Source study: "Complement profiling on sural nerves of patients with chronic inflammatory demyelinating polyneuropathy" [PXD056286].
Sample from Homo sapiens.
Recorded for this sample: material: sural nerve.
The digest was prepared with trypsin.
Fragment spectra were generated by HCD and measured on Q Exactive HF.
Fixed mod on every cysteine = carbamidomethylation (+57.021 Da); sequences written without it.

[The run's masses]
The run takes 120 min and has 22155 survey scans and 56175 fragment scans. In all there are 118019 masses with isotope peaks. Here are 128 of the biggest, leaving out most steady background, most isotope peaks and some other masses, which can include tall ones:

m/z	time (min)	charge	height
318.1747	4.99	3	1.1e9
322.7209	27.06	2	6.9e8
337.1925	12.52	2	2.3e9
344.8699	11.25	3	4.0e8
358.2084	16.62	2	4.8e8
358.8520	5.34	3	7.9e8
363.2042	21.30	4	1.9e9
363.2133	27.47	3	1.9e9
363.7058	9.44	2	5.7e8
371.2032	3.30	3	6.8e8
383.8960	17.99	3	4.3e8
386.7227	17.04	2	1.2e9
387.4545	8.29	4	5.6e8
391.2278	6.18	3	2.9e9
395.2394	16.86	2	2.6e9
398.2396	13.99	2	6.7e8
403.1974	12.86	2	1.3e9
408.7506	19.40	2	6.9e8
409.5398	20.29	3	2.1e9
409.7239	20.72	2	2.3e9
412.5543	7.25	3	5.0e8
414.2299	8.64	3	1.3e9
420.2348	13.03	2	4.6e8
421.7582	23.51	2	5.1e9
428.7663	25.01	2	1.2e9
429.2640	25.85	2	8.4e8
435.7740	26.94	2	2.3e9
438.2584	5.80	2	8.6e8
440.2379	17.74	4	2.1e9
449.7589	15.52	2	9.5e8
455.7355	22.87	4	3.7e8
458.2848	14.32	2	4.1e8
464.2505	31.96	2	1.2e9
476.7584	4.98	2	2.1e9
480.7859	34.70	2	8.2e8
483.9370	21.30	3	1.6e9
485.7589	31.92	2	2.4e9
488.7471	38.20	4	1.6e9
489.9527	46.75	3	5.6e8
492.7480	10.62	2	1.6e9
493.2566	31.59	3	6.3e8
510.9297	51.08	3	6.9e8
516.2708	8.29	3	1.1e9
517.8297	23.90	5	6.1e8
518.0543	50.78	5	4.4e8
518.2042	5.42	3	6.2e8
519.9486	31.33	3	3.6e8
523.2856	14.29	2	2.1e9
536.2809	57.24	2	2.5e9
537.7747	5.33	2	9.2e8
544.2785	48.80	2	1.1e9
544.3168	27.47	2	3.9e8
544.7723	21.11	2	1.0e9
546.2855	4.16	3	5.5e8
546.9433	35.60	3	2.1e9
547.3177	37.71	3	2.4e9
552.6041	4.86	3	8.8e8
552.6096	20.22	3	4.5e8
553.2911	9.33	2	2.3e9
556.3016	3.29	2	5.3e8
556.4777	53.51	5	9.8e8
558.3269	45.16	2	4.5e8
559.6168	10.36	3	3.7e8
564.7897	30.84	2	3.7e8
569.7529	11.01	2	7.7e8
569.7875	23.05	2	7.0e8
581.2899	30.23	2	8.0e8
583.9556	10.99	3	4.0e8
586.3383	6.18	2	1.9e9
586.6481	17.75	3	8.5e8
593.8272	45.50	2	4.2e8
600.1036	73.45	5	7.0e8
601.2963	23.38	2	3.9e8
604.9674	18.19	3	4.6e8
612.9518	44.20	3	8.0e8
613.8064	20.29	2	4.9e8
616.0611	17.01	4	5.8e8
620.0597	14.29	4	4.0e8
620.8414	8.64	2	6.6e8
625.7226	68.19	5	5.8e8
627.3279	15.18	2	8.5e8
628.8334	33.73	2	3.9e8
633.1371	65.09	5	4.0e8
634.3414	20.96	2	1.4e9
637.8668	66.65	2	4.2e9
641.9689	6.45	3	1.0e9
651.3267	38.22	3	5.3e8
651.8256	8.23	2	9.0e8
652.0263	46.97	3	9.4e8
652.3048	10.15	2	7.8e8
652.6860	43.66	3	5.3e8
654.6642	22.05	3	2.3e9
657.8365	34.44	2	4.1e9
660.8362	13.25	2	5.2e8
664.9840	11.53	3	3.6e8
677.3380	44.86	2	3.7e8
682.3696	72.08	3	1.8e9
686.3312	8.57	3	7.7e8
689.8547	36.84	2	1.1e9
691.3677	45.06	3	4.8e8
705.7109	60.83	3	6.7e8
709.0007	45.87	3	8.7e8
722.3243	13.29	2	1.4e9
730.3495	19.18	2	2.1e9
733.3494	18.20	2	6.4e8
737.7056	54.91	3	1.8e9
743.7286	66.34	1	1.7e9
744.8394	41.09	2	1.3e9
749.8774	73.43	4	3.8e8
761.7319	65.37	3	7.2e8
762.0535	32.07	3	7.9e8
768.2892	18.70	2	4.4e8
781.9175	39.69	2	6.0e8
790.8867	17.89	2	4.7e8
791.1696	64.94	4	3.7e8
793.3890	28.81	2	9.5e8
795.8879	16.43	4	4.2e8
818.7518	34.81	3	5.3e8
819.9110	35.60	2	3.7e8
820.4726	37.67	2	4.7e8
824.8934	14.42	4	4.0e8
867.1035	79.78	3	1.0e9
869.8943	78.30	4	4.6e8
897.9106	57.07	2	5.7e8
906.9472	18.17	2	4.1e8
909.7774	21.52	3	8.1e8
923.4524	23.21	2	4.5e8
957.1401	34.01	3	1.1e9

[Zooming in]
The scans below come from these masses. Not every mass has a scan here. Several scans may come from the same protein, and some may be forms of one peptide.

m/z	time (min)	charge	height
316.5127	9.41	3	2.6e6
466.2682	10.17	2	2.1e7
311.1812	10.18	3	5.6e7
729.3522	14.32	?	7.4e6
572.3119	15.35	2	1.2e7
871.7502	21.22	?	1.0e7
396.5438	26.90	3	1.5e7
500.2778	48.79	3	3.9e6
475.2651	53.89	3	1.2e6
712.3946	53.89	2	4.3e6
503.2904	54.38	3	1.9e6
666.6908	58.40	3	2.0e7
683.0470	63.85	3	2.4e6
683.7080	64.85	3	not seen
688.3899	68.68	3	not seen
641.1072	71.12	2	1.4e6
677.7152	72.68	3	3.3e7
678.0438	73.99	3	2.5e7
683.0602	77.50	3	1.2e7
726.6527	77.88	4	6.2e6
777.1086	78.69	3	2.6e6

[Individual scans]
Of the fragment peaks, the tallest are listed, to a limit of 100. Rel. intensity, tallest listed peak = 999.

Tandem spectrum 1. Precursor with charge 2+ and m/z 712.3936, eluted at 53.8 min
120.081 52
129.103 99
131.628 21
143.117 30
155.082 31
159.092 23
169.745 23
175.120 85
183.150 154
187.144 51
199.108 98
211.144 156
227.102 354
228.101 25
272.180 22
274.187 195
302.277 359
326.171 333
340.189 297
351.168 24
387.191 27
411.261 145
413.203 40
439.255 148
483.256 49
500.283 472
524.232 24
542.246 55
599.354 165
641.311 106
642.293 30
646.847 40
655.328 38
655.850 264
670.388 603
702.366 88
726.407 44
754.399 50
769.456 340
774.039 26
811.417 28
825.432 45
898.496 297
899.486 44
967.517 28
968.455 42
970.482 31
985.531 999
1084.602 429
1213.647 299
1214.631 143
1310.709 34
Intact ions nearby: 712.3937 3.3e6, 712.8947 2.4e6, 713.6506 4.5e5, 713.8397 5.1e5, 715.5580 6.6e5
Putative peptide: LPEVSEVAVPEVR (confidence 0.99)
Peak annotations:
- 175.120: y1
- 183.150: a2
- 199.108: PE-CO internal
- 211.144: b2
- 227.102: PE internal
- 274.187: y2
- 326.171: PEV internal
- 340.189: b3
- 411.261: a4
- 413.203: PEVS internal
- 439.255: b4
- 483.256: y4-NH3
- 500.283: y4
- 542.246: PEVSE internal
- 599.354: y5
- 641.311: PEVSEV internal
- 646.847: y12-H2O(2+)
- 655.328: b6
- 655.850: y12(2+)
- 670.388: y6
- 726.407: a7
- 754.399: b7
- 769.456: y7
- 825.432: b8
- 898.496: y8
- 967.517: y9-H2O
- 985.531: y9
- 1084.602: y10
- 1213.647: y11
- 1310.709: y12

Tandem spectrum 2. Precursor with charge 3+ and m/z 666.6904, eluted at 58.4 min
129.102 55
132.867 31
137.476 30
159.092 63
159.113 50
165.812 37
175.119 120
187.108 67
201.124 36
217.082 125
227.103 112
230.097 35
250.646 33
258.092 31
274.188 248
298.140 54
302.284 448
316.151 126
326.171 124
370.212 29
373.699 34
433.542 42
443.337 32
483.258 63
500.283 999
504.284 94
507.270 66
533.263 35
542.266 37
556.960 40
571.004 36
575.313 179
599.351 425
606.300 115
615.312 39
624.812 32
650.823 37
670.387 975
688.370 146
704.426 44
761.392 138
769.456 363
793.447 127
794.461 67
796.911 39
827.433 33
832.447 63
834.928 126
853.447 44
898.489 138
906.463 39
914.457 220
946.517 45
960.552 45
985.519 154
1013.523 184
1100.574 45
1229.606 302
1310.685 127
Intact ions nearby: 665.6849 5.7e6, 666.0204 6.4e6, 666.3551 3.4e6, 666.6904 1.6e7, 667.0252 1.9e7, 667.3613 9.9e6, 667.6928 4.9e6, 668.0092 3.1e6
Compared with scan 1, the neutral mass is about 574.28 Da heavier. Shared peaks include scan 1's y2, y4, y5, y6, y7, y8, y9 and y12. Moved by the same mass: scan 1's b3 to 914.457 (b8 here), b4 to 1013.523 (b9 here), b6 to 1229.606 (b11 here).
Putative peptide: VSEMKLPEVSEVAVPEVR (confidence 0.99)
Peak annotations:
- 159.113: a2
- 175.119: y1
- 187.108: b2
- 217.082: SE internal
- 227.103: PE internal
- 250.646: y4(2+)
- 274.188: y2
- 298.140: b3-H2O
- 316.151: b3
- 326.171: PEV internal
- 483.258: y4-NH3
- 500.283: y4
- 507.270: b9(2+)
- 542.266: b10-NH3(2+)
- 599.351: y5
- 606.300: b11-H2O(2+)
- 615.312: b11(2+)
- 670.387: y6
- 688.370: b6
- 769.456: y7
- 898.489: y8
- 914.457: b8
- 985.519: y9
- 1013.523: b9
- 1100.574: b10
- 1229.606: b11
- 1310.685: y12

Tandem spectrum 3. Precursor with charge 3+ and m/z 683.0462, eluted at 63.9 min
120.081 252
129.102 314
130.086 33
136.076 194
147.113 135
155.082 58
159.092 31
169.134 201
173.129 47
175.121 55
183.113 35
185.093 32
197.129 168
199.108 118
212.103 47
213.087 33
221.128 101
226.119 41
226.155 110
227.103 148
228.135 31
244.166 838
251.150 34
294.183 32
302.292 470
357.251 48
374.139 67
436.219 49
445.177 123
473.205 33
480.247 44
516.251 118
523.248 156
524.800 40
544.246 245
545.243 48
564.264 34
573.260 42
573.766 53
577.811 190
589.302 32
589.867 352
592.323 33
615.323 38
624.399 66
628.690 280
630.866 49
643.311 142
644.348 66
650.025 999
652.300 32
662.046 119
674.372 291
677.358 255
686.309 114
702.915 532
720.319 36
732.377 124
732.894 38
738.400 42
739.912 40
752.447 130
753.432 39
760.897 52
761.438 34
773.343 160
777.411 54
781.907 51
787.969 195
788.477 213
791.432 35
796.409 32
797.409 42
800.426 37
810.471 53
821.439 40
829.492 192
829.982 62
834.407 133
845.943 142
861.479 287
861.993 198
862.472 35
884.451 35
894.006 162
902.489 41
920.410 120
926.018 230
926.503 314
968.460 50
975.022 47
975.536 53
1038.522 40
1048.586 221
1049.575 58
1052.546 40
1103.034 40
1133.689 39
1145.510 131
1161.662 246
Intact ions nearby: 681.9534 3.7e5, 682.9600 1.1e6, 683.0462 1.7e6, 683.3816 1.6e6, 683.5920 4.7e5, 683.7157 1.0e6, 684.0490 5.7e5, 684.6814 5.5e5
Putative peptide: VPEM[+15.9949]AVPEVRLPEVQLPK (confidence 0.99)
Peak annotations:
- 129.102: y1-H2O
- 130.086: y1-NH3
- 147.113: y1
- 169.134: a2
- 197.129: b2
- 226.155: y2-H2O
- 244.166: y2
- 357.251: y3
- 374.139: PEM[+15.9949] internal
- 445.177: PEM[+15.9949]A internal
- 473.205: b4
- 480.247: b5-CH4SO
- 516.251: a5
- 544.246: b5
- 589.867: y10(2+)
- 643.311: b6
- 650.025: y17(3+)
- 702.915: y12(2+)
- 732.377: b13(2+)
- 752.447: y13(2+)
- 781.907: b14(2+)
- 787.969: y14(2+)
- 788.477: y14(2+) M+1
- 810.471: y7
- 845.943: b15(2+)
- 861.479: y15(2+)
- 894.006: y16-CH4SO(2+)
- 902.489: b16(2+)
- 926.018: y16(2+)

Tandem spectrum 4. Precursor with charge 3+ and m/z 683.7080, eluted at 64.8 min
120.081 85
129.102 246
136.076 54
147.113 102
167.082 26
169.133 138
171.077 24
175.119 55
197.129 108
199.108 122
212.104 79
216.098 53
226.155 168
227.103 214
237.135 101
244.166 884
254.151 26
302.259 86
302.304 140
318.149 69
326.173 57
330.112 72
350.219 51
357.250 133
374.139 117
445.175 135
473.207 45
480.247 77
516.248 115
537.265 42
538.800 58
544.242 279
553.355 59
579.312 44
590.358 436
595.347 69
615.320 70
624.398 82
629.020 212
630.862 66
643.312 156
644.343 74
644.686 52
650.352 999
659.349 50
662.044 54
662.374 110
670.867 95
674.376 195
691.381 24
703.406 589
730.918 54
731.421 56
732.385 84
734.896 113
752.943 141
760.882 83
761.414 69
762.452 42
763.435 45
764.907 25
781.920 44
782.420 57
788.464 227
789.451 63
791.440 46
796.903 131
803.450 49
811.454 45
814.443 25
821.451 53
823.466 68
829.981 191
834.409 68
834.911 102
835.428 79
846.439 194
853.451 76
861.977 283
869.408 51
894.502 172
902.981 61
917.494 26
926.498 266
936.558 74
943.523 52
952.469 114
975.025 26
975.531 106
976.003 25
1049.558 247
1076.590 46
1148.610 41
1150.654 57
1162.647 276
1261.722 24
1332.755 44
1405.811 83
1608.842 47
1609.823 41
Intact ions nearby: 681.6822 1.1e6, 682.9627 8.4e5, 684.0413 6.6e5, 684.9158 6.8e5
Putative peptide: VPEM[+15.9949]AVPEVRLPEVELPK as its M+1 isotope (confidence 0.99)
Peak annotations:
- 129.102: y1-H2O
- 147.113: y1
- 169.133: a2
- 197.129: b2
- 226.155: y2-H2O
- 244.166: y2
- 318.149: M[+15.9949]AV internal
- 326.173: b3
- 357.250: y3
- 374.139: PEM[+15.9949] internal
- 445.175: PEM[+15.9949]A internal
- 473.207: b4
- 480.247: b5-CH4SO
- 516.248: a5
- 544.242: b5
- 579.312: b6-CH4SO
- 590.358: y10(2+)
- 615.320: a6
- 643.312: b6
- 650.352: y17(3+)
- 659.349: b12-NH3(2+)
- 662.044: precursor-CH4SO(3+)
- 662.374: precursor-CH4SO(3+) M+1
- 703.406: y12(2+)
- 732.385: b13(2+)
- 752.943: y13(2+)
- 781.920: b14(2+)
- 782.420: b14(2+) M+1
- 788.464: y14(2+)
- 811.454: y7
- 829.981: y15-CH4SO(2+)
- 846.439: b15(2+)
- 861.977: y15(2+)
- 869.408: b8
- 894.502: y16-CH4SO(2+)
- 902.981: b16(2+)
- 917.494: y16-H2O(2+)
- 926.498: y16(2+)
- 975.025: y17(2+)
- 975.531: y17(2+) M+1
- 1405.811: y12

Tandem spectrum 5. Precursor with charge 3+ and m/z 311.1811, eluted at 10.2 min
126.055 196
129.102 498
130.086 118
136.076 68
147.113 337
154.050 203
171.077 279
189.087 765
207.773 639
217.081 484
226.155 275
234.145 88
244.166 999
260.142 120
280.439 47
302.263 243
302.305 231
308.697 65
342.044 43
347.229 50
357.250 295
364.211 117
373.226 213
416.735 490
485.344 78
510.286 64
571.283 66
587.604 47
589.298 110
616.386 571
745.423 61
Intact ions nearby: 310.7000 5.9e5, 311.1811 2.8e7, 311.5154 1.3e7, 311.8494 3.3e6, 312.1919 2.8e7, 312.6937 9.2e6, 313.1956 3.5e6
Putative peptide: VSEMKLPK (confidence 0.99)
Peak annotations:
- 129.102: y1-H2O
- 130.086: y1-NH3
- 147.113: y1
- 226.155: y2-H2O
- 244.166: y2
- 308.697: y5(2+)
- 357.250: y3
- 364.211: y6-H2O(2+)
- 373.226: MKL internal
- 416.735: y7(2+)
- 485.344: y4
- 616.386: y5
- 745.423: y6

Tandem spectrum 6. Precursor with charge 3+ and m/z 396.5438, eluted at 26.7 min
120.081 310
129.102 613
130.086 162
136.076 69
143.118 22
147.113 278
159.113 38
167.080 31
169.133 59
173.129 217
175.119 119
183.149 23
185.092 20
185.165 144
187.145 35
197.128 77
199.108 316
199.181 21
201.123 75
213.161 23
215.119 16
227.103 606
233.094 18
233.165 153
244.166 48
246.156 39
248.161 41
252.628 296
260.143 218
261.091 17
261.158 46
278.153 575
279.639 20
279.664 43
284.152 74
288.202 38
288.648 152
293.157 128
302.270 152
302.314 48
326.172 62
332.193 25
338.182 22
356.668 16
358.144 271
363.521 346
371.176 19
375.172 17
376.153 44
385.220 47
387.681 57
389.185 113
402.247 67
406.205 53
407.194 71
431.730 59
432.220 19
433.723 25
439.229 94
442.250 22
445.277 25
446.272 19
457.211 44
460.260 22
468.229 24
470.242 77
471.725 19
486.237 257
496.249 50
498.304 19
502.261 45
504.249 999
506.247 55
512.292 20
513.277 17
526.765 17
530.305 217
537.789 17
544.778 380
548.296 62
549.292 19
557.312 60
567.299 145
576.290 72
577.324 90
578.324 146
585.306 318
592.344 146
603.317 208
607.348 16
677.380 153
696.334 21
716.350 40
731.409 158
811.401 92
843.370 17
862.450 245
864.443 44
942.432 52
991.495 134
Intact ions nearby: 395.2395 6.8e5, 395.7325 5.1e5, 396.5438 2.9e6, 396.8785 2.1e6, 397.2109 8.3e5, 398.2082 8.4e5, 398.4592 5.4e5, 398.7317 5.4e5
Putative peptide: VPEMKVPEMK (confidence 0.99)
Peak annotations:
- 129.102: y1-H2O
- 130.086: y1-NH3
- 147.113: y1
- 169.133: a2
- 197.128: b2
- 199.108: PE-CO internal
- 227.103: PE internal
- 233.094: EM-CO internal
- 252.628: y4(2+)
- 260.143: y2-H2O
- 261.091: EM internal
- 278.153: y2
- 284.152: b5-H2O(2+)
- 293.157: b5(2+)
- 326.172: b3
- 358.144: PEM internal
- 363.521: y9(3+)
- 389.185: y3-H2O
- 407.194: y3
- 431.730: y7(2+)
- 457.211: b4
- 486.237: y4-H2O
- 496.249: y8(2+)
- 504.249: y4
- 544.778: y9(2+)
- 557.312: a5
- 567.299: b5-H2O
- 585.306: b5
- 603.317: y5
- 731.409: y6
- 862.450: y7
- 991.495: y8

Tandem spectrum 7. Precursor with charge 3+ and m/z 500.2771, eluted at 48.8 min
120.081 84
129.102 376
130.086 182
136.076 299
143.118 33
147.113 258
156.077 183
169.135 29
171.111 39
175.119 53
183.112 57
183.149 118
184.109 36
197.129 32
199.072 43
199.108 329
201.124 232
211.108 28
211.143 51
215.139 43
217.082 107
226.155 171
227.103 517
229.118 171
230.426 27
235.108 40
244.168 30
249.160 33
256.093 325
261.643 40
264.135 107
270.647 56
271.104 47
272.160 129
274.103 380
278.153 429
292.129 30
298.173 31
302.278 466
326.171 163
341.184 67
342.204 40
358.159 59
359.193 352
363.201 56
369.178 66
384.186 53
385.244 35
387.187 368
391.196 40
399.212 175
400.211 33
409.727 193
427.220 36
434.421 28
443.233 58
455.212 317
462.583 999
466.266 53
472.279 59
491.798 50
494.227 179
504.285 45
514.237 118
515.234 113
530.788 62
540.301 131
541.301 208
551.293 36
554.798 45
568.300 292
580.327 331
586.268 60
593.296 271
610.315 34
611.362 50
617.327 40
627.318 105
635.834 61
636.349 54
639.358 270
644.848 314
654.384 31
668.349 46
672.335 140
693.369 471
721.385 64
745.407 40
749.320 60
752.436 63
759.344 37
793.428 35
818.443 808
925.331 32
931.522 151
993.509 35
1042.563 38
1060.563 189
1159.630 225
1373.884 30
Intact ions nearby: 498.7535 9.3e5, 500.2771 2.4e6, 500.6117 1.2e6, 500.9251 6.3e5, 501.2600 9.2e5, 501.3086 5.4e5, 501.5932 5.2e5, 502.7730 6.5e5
Putative peptide: LPEVELPKVSEMK (confidence 0.99)
Peak annotations:
- 129.102: y1-H2O
- 130.086: y1-NH3
- 147.113: y1
- 183.149: a2
- 211.143: b2
- 278.153: y2
- 326.171: PEV internal
- 342.204: VEL internal
- 358.159: EVE internal
- 409.727: y7(2+)
- 455.212: PEVE internal
- 462.583: y12(3+)
- 466.266: y8(2+)
- 494.227: y4
- 530.788: y9(2+)
- 540.301: a5
- 541.301: PKVSE internal
- 568.300: b5
- 580.327: y10(2+)
- 593.296: y5
- 635.834: y11-H2O(2+)
- 644.848: y11(2+)
- 668.349: b12-NH3(2+)
- 672.335: PKVSEM internal
- 693.369: y12(2+)
- 721.385: y6
- 818.443: y7
- 931.522: y8
- 1042.563: y9-H2O
- 1060.563: y9
- 1159.630: y10

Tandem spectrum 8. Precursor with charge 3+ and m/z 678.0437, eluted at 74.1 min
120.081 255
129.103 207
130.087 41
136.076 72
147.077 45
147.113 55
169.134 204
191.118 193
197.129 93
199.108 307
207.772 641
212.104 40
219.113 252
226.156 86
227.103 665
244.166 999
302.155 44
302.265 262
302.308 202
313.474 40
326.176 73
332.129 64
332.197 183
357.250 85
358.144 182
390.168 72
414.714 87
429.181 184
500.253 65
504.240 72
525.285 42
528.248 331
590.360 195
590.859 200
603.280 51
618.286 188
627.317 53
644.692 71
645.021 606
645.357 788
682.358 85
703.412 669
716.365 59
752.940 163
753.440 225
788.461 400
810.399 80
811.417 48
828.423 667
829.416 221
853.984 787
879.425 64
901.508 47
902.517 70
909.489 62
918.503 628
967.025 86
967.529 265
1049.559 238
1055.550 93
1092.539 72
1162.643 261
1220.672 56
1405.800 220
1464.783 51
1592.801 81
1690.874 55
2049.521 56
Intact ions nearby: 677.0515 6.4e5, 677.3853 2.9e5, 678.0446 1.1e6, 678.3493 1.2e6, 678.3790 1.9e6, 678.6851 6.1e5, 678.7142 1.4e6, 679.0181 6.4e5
Putative peptide: VPEMAVPEVRLPEVELPK (confidence 0.99)
Peak annotations:
- 129.103: y1-H2O
- 130.087: y1-NH3
- 147.113: y1
- 169.134: a2
- 197.129: b2
- 226.156: y2-H2O
- 244.166: y2
- 302.155: MAV internal
- 326.176: b3
- 332.129: EMA internal
- 357.250: y3
- 358.144: PEM internal
- 429.181: PEMA internal
- 500.253: a5
- 528.248: b5
- 590.360: y10(2+)
- 590.859: y10(2+) M+1
- 627.317: b6
- 645.021: y17(3+)
- 645.357: y17(3+) M+1
- 703.412: y12(2+)
- 752.940: y13(2+)
- 753.440: y13(2+) M+1
- 788.461: y14(2+)
- 853.984: y15(2+)
- 909.489: y16-H2O(2+)
- 918.503: y16(2+)
- 967.025: y17(2+)
- 1405.800: y12

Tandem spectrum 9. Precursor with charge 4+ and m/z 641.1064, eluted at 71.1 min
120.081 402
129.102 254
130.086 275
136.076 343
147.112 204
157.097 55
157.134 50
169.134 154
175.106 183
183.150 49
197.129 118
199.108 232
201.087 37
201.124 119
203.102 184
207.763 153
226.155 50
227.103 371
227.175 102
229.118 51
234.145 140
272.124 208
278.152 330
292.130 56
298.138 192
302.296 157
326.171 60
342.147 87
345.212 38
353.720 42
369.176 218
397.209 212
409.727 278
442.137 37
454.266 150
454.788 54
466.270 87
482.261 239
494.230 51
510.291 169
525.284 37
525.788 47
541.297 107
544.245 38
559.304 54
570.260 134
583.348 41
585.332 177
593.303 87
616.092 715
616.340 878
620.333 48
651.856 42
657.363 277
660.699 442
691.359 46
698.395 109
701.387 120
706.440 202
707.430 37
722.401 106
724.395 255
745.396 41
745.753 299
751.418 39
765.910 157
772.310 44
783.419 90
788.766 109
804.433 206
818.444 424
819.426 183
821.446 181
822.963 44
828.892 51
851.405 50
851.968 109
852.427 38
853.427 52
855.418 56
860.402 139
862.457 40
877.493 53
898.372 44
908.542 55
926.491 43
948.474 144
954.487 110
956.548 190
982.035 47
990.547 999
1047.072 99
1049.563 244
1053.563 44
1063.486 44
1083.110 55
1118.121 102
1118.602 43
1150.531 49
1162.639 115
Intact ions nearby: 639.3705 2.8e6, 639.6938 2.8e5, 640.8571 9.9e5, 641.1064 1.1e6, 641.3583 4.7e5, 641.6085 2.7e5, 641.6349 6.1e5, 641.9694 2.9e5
Putative peptide: VPEAALPEVRLPEVELPKVSEMK as its M+1 isotope (confidence 0.99)
Peak annotations:
- 129.102: y1-H2O
- 130.086: y1-NH3
- 147.112: y1
- 169.134: a2
- 197.129: b2
- 272.124: EAA internal
- 278.152: y2
- 298.138: PEA internal
- 326.171: b3
- 369.176: PEAA internal
- 397.209: b4
- 409.727: y7(2+)
- 466.270: y8(2+)
- 482.261: PEAAL internal
- 494.230: y4
- 541.297: PKVSE internal
- 585.332: y15(3+)
- 593.303: y5
- 616.092: y22(4+)
- 616.340: y22(4+) M+1
- 660.699: y17(3+)
- 698.395: y18(3+)
- 701.387: b13(2+)
- 745.753: y20(3+)
- 788.766: y21(3+)
- 818.444: y7
- 877.493: y15(2+)
- 982.035: y17-NH3(2+)
- 990.547: y17(2+)
- 1047.072: y18(2+)
- 1118.121: y20(2+)

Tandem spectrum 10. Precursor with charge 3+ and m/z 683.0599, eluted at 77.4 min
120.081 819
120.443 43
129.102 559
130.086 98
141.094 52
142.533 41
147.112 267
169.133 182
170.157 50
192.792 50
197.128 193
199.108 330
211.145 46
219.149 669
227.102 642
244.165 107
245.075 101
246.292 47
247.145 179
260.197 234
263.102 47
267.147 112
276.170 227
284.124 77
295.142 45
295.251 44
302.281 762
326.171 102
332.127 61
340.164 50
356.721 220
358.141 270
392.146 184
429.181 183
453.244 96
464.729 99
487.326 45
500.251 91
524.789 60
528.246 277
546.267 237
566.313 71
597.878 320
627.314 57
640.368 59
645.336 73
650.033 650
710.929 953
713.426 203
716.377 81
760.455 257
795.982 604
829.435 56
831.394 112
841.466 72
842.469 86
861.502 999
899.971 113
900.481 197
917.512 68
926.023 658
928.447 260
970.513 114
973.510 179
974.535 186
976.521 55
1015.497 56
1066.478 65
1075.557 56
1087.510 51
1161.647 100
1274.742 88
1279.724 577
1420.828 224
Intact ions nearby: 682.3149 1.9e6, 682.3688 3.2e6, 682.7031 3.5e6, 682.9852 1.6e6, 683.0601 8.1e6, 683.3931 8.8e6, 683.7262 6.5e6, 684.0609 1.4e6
Putative peptide: VPEMAVPEVRLPEVQLLK (confidence 0.99)
Peak annotations:
- 129.102: y1-H2O
- 130.086: y1-NH3
- 147.112: y1
- 169.133: a2
- 197.128: b2
- 260.197: y2
- 326.171: b3
- 332.127: EMA internal
- 358.141: PEM internal
- 429.181: PEMA internal
- 500.251: a5
- 528.246: b5
- 597.878: y10(2+)
- 627.314: b6
- 650.033: y17(3+)
- 710.929: y12(2+)
- 760.455: y13(2+)
- 795.982: y14(2+)
- 829.435: b15-NH3(2+)
- 861.502: y15(2+)
- 917.512: y16-NH3(2+)
- 926.023: y16(2+)
- 974.535: y17(2+)

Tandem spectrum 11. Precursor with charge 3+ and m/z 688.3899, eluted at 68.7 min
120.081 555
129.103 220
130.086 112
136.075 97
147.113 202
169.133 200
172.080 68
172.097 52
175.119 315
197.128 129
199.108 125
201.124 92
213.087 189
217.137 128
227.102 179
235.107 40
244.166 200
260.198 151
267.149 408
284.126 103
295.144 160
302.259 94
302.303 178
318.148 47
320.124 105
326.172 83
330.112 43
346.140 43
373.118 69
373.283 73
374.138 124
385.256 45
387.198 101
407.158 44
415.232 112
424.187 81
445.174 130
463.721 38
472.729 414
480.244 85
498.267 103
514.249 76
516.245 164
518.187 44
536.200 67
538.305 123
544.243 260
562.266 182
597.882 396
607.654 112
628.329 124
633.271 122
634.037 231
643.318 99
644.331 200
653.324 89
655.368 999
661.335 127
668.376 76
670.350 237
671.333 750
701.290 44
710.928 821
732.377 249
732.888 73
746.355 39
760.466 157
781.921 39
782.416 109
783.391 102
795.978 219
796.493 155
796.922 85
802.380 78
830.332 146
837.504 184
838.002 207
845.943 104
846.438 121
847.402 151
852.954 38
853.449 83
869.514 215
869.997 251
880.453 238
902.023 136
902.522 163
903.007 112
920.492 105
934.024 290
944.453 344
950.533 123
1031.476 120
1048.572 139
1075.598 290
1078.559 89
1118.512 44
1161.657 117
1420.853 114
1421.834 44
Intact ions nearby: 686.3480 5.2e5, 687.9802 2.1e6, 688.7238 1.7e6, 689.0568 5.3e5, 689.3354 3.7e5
Relative to scan 10, this peptide measures about 15.99 Da heavier. The peaks in common include scan 10's b2, b3, y1, y2, y10(2+), y12(2+), y13(2+) and y14(2+). Moved by the same mass, divided by the ion's charge: that scan's b5 to 544.243, b6 to 643.318, y15(2+) to 869.514, y16(2+) to 934.024, y17(3+) to 655.368.
Putative peptide: VPEM[+15.9949]AVPEVRLPEVQLLK (confidence 0.99)
Peak annotations:
- 129.103: y1-H2O
- 130.086: y1-NH3
- 147.113: y1
- 169.133: a2
- 197.128: b2
- 260.198: y2
- 318.148: M[+15.9949]AV internal
- 326.172: b3
- 373.283: y3
- 374.138: PEM[+15.9949] internal
- 445.174: PEM[+15.9949]A internal
- 480.244: b5-CH4SO
- 516.245: a5
- 544.243: b5
- 597.882: y10(2+)
- 643.318: b6
- 655.368: y17(3+)
- 710.928: y12(2+)
- 732.377: b13(2+)
- 760.466: y13(2+)
- 781.921: b14(2+)
- 795.978: y14(2+)
- 837.504: y15-CH4SO(2+)
- 838.002: y15-CH4SO(2+) M+1
- 845.943: b15(2+)
- 846.438: b15(2+) M+1
- 869.514: y15(2+)
- 902.023: y16-CH4SO(2+)
- 902.522: y16-CH4SO(2+) M+1
- 934.024: y16(2+)
- 1420.853: y12

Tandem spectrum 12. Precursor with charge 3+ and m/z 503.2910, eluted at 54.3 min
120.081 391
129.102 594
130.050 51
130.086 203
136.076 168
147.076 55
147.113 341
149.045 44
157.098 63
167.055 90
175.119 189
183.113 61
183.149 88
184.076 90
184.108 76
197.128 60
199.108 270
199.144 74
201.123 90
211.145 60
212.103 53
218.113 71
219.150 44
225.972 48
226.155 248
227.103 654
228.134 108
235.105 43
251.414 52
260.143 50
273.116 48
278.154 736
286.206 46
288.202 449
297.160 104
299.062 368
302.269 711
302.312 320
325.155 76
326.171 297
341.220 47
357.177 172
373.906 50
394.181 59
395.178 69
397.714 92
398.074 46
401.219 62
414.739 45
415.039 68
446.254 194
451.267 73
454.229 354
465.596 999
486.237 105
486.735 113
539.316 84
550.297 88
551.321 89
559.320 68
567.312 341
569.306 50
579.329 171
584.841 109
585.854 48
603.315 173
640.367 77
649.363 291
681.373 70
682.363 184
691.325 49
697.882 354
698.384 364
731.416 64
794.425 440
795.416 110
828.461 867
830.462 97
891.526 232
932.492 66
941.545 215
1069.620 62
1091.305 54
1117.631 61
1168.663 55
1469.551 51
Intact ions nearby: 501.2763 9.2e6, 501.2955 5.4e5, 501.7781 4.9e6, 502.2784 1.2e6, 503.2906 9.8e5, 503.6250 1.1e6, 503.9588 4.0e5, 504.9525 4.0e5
Putative peptide: LPEVQLPKVPEMK (confidence 0.99)
Peak annotations:
- 129.102: y1-H2O
- 130.086: y1-NH3
- 147.113: y1
- 183.149: a2
- 211.145: b2
- 260.143: y2-H2O
- 278.154: y2
- 326.171: PEV internal
- 341.220: VQL internal
- 357.177: EVQ internal
- 414.739: y7(2+)
- 454.229: PEVQ internal
- 465.596: y12(3+)
- 486.237: y4-H2O
- 539.316: a5
- 550.297: b5-NH3
- 551.321: PKVPE internal
- 567.312: b5
- 584.841: y10(2+)
- 603.315: y5
- 640.367: y11-H2O(2+)
- 649.363: y11(2+)
- 681.373: b12(2+)
- 682.363: PKVPEM internal
- 697.882: y12(2+)
- 698.384: y12(2+) M+1
- 731.416: y6
- 828.461: y7
- 941.545: y8
- 1069.620: y9
- 1168.663: y10

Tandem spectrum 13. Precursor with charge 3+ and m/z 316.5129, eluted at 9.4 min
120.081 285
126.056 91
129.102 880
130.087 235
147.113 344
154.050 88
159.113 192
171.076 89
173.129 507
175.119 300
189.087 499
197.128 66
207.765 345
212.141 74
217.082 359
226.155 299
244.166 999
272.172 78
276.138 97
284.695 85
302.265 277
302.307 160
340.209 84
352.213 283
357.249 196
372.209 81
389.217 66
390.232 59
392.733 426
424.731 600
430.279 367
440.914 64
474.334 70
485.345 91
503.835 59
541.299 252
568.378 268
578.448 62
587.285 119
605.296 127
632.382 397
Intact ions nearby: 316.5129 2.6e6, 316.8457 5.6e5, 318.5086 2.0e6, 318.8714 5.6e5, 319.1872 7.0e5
Relative to scan 5, the neutral mass is about 16.00 Da heavier. Shared peaks include that scan's y1, y2, y3 and y4. Moved by the same mass, divided by the ion's charge: that scan's y5 to 632.382, y7(2+) to 424.731.
Putative peptide: VSEM[+15.9949]KLPK (confidence 0.99)
Peak annotations:
- 129.102: y1-H2O
- 130.087: y1-NH3
- 147.113: y1
- 159.113: a2
- 226.155: y2-H2O
- 244.166: y2
- 357.249: y3
- 372.209: y6-H2O(2+)
- 392.733: y7-CH4SO(2+)
- 424.731: y7(2+)
- 485.345: y4
- 568.378: y5-CH4SO
- 632.382: y5

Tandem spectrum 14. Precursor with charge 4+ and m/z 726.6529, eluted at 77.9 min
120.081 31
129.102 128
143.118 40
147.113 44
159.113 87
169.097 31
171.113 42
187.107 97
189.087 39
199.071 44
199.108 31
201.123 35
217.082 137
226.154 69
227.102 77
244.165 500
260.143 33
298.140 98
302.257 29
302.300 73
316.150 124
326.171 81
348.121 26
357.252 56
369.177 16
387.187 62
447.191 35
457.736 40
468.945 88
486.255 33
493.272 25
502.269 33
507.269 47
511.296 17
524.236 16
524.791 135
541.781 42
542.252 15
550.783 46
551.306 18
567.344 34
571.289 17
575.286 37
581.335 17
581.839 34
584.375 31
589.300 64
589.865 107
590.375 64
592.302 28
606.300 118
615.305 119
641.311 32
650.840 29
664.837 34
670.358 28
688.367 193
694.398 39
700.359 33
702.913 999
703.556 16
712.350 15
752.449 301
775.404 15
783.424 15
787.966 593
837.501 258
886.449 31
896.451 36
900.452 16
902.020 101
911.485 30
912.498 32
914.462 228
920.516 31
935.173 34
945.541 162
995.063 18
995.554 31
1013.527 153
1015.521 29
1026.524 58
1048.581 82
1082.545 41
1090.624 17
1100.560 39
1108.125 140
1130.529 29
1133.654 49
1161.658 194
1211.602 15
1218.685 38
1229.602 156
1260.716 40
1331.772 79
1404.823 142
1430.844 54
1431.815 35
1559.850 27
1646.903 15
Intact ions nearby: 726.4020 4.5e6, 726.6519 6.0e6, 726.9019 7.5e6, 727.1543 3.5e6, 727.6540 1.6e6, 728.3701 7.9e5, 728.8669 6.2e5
Putative peptide: VSEMKLPEVSEVAVPEVRLPEVQLPK as its M+1 isotope (confidence 0.99)
Peak annotations:
- 129.102: y1-H2O
- 143.118: VA-CO internal
- 147.113: y1
- 159.113: a2
- 169.097: b2-H2O
- 171.113: VA internal
- 187.107: b2
- 189.087: SE-CO internal
- 199.071: SE-H2O internal
- 199.108: PE-CO internal
- 217.082: SE internal
- 226.154: y2-H2O
- 227.102: PE internal
- 244.165: y2
- 260.143: MK internal
- 298.140: b3-H2O
- 316.150: b3
- 326.171: PEV internal
- 348.121: SEM internal
- 357.252: y3
- 387.187: SEVA internal
- 447.191: b4
- 457.736: b8(2+)
- 468.945: y12(3+)
- 502.269: EMKL internal
- 507.269: b9(2+)
- 541.781: b10-H2O(2+)
- 550.783: b10(2+)
- 567.344: y5-NH3
- 575.286: b5
- 584.375: y5
- 589.865: y10(2+)
- 606.300: b11-H2O(2+)
- 615.305: b11(2+)
- 641.311: PEVSEV internal
- 664.837: b12(2+)
- 670.358: b6-H2O
- 688.367: b6
- 694.398: y12-NH3(2+)
- 700.359: b13(2+)
- 702.913: y12(2+)
- 752.449: y13(2+)
- 787.966: y14(2+)
- 837.501: y15(2+)
- 896.451: b8-H2O
- 902.020: y16(2+)
- 914.462: b8
- 935.173: y25(3+)
- 945.541: y17(2+)
- 995.063: y18(2+)
- 1013.527: b9
- 1082.545: b10-H2O
- 1100.560: b10
- 1108.125: y20(2+)
- 1211.602: b11-H2O
- 1229.602: b11
- 1404.823: y12

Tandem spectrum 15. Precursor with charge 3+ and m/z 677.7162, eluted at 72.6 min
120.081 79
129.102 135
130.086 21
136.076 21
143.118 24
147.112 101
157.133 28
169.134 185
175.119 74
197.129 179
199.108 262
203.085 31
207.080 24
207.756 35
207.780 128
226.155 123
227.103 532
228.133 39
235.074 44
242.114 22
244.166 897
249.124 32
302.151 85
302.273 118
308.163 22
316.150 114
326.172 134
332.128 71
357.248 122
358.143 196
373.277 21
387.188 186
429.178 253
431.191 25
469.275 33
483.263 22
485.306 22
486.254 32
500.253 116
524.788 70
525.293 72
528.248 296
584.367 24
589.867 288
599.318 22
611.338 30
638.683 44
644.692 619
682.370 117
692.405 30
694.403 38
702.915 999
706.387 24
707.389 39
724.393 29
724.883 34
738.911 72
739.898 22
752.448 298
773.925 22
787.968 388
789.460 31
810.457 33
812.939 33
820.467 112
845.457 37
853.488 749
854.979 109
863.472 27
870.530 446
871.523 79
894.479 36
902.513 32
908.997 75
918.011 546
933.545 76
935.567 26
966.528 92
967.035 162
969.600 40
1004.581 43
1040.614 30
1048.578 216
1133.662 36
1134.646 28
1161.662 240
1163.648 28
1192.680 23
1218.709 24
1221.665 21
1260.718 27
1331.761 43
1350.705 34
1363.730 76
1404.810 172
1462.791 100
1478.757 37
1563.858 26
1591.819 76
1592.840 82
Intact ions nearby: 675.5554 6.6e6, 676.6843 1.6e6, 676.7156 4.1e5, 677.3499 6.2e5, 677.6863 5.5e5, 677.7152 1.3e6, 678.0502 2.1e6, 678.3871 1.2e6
Relative to scan 3, this peptide measures about 15.99 Da lighter. The peaks in common include that scan's y1, y2, y3, y7, y10(2+), y12(2+), y13(2+) and y14(2+). Shifted by that mass, divided by the ion's charge: that scan's b5 to 528.248, b13(2+) to 724.393, b14(2+) to 773.925, b16(2+) to 894.479, y15(2+) to 853.488.
Putative peptide: VPEMAVPEVRLPEVQLPK (confidence 0.99)
Peak annotations:
- 129.102: y1-H2O
- 130.086: y1-NH3
- 147.112: y1
- 169.134: a2
- 197.129: b2
- 199.108: PE-CO internal
- 203.085: MA internal
- 226.155: y2-H2O
- 227.103: PE internal
- 228.133: VQ internal
- 244.166: y2
- 302.151: MAV internal
- 308.163: b3-H2O
- 326.172: b3
- 332.128: EMA internal
- 357.248: y3
- 358.143: PEM internal
- 429.178: PEMA internal
- 485.306: y4
- 500.253: a5
- 528.248: b5
- 584.367: y5
- 589.867: y10(2+)
- 611.338: b11(2+)
- 644.692: y17(3+)
- 692.405: PEVRLP internal
- 694.403: y12-NH3(2+)
- 702.915: y12(2+)
- 724.393: b13(2+)
- 752.448: y13(2+)
- 773.925: b14(2+)
- 787.968: y14(2+)
- 810.457: y7
- 853.488: y15(2+)
- 894.479: b16(2+)
- 908.997: y16-H2O(2+)
- 918.011: y16(2+)
- 966.528: y17(2+)
- 967.035: y17(2+) M+1
- 1221.665: b11
- 1404.810: y12

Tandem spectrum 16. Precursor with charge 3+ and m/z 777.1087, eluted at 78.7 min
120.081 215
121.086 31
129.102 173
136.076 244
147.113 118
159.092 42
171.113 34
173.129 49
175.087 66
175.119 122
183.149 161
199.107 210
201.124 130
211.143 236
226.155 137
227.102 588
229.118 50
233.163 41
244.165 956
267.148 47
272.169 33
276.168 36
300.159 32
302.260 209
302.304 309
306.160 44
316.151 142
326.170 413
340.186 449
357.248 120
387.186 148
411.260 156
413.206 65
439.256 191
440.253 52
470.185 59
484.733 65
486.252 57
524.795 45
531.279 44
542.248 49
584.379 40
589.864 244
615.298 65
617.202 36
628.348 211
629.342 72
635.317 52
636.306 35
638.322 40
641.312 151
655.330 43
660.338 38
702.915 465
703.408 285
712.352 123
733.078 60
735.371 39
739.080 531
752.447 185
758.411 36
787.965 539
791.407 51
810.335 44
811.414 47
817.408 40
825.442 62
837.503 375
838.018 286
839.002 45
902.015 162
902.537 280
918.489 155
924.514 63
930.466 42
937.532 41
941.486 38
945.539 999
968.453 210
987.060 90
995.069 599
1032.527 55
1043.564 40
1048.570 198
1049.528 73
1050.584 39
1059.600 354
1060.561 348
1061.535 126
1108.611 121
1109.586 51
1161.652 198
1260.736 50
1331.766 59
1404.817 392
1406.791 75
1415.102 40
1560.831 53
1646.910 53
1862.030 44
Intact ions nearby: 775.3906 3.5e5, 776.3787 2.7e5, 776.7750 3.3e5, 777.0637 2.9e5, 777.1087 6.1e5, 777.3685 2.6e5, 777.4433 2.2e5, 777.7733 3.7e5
Putative peptide: LPEVSEVAVPEVRLPEVQLPK as its M+1 isotope (confidence 0.99)
Peak annotations:
- 129.102: y1-H2O
- 147.113: y1
- 171.113: VA internal
- 183.149: a2
- 199.107: PE-CO internal
- 201.124: EV-CO internal
- 211.143: b2
- 226.155: y2-H2O
- 227.102: PE internal
- 229.118: EV internal
- 244.165: y2
- 316.151: EVS internal
- 326.170: PEV internal
- 340.186: b3
- 357.248: y3
- 387.186: SEVA internal
- 411.260: a4
- 413.206: PEVS internal
- 439.256: b4
- 542.248: PEVSE internal
- 584.379: y5
- 589.864: y10(2+)
- 641.312: PEVSEV internal
- 655.330: b6
- 702.915: y12(2+)
- 739.080: y20(3+)
- 752.447: y13(2+)
- 787.965: y14(2+)
- 825.442: b8
- 837.503: y15(2+)
- 902.015: y16(2+)
- 924.514: b9
- 945.539: y17(2+)
- 995.069: y18(2+)
- 1050.584: y19-H2O(2+)
- 1059.600: y19(2+)
- 1404.817: y12

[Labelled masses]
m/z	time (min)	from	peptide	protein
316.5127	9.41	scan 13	VSEM[+15.9949]KLPK	PRX
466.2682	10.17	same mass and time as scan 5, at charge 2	VSEMKLPK	PRX
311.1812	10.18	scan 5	VSEMKLPK	PRX
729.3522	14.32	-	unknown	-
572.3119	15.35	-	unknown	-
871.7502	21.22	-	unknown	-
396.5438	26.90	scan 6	VPEMKVPEMK	PRX
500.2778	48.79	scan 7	LPEVELPKVSEMK	PRX
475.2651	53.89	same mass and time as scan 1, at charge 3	LPEVSEVAVPEVR	PRX
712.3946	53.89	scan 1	LPEVSEVAVPEVR	PRX
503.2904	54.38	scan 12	LPEVQLPKVPEMK	PRX
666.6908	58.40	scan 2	VSEMKLPEVSEVAVPEVR	PRX
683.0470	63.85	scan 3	VPEM[+15.9949]AVPEVRLPEVQLPK	PRX
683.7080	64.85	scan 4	VPEM[+15.9949]AVPEVRLPEVELPK as its M+1 isotope	PRX
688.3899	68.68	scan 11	VPEM[+15.9949]AVPEVRLPEVQLLK	PRX
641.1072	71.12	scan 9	VPEAALPEVRLPEVELPKVSEMK as its M+1 isotope	PRX
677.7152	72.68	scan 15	VPEMAVPEVRLPEVQLPK	PRX
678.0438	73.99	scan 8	VPEMAVPEVRLPEVELPK	PRX
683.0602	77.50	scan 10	VPEMAVPEVRLPEVQLLK	PRX
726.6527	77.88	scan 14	VSEMKLPEVSEVAVPEVRLPEVQLPK as its M+1 isotope	PRX
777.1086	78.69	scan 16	LPEVSEVAVPEVRLPEVQLPK as its M+1 isotope	PRX

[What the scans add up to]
- Scans 1, 2, 3, 4, 5, 6, 7, 8, 9, 10, 11, 12, 13, 14, 15 and 16: 12 peptides of Periaxin (PRX, Q9BXM0). These scans cover residues 455-498, 507-524 and 533-586 of its 1461 residues.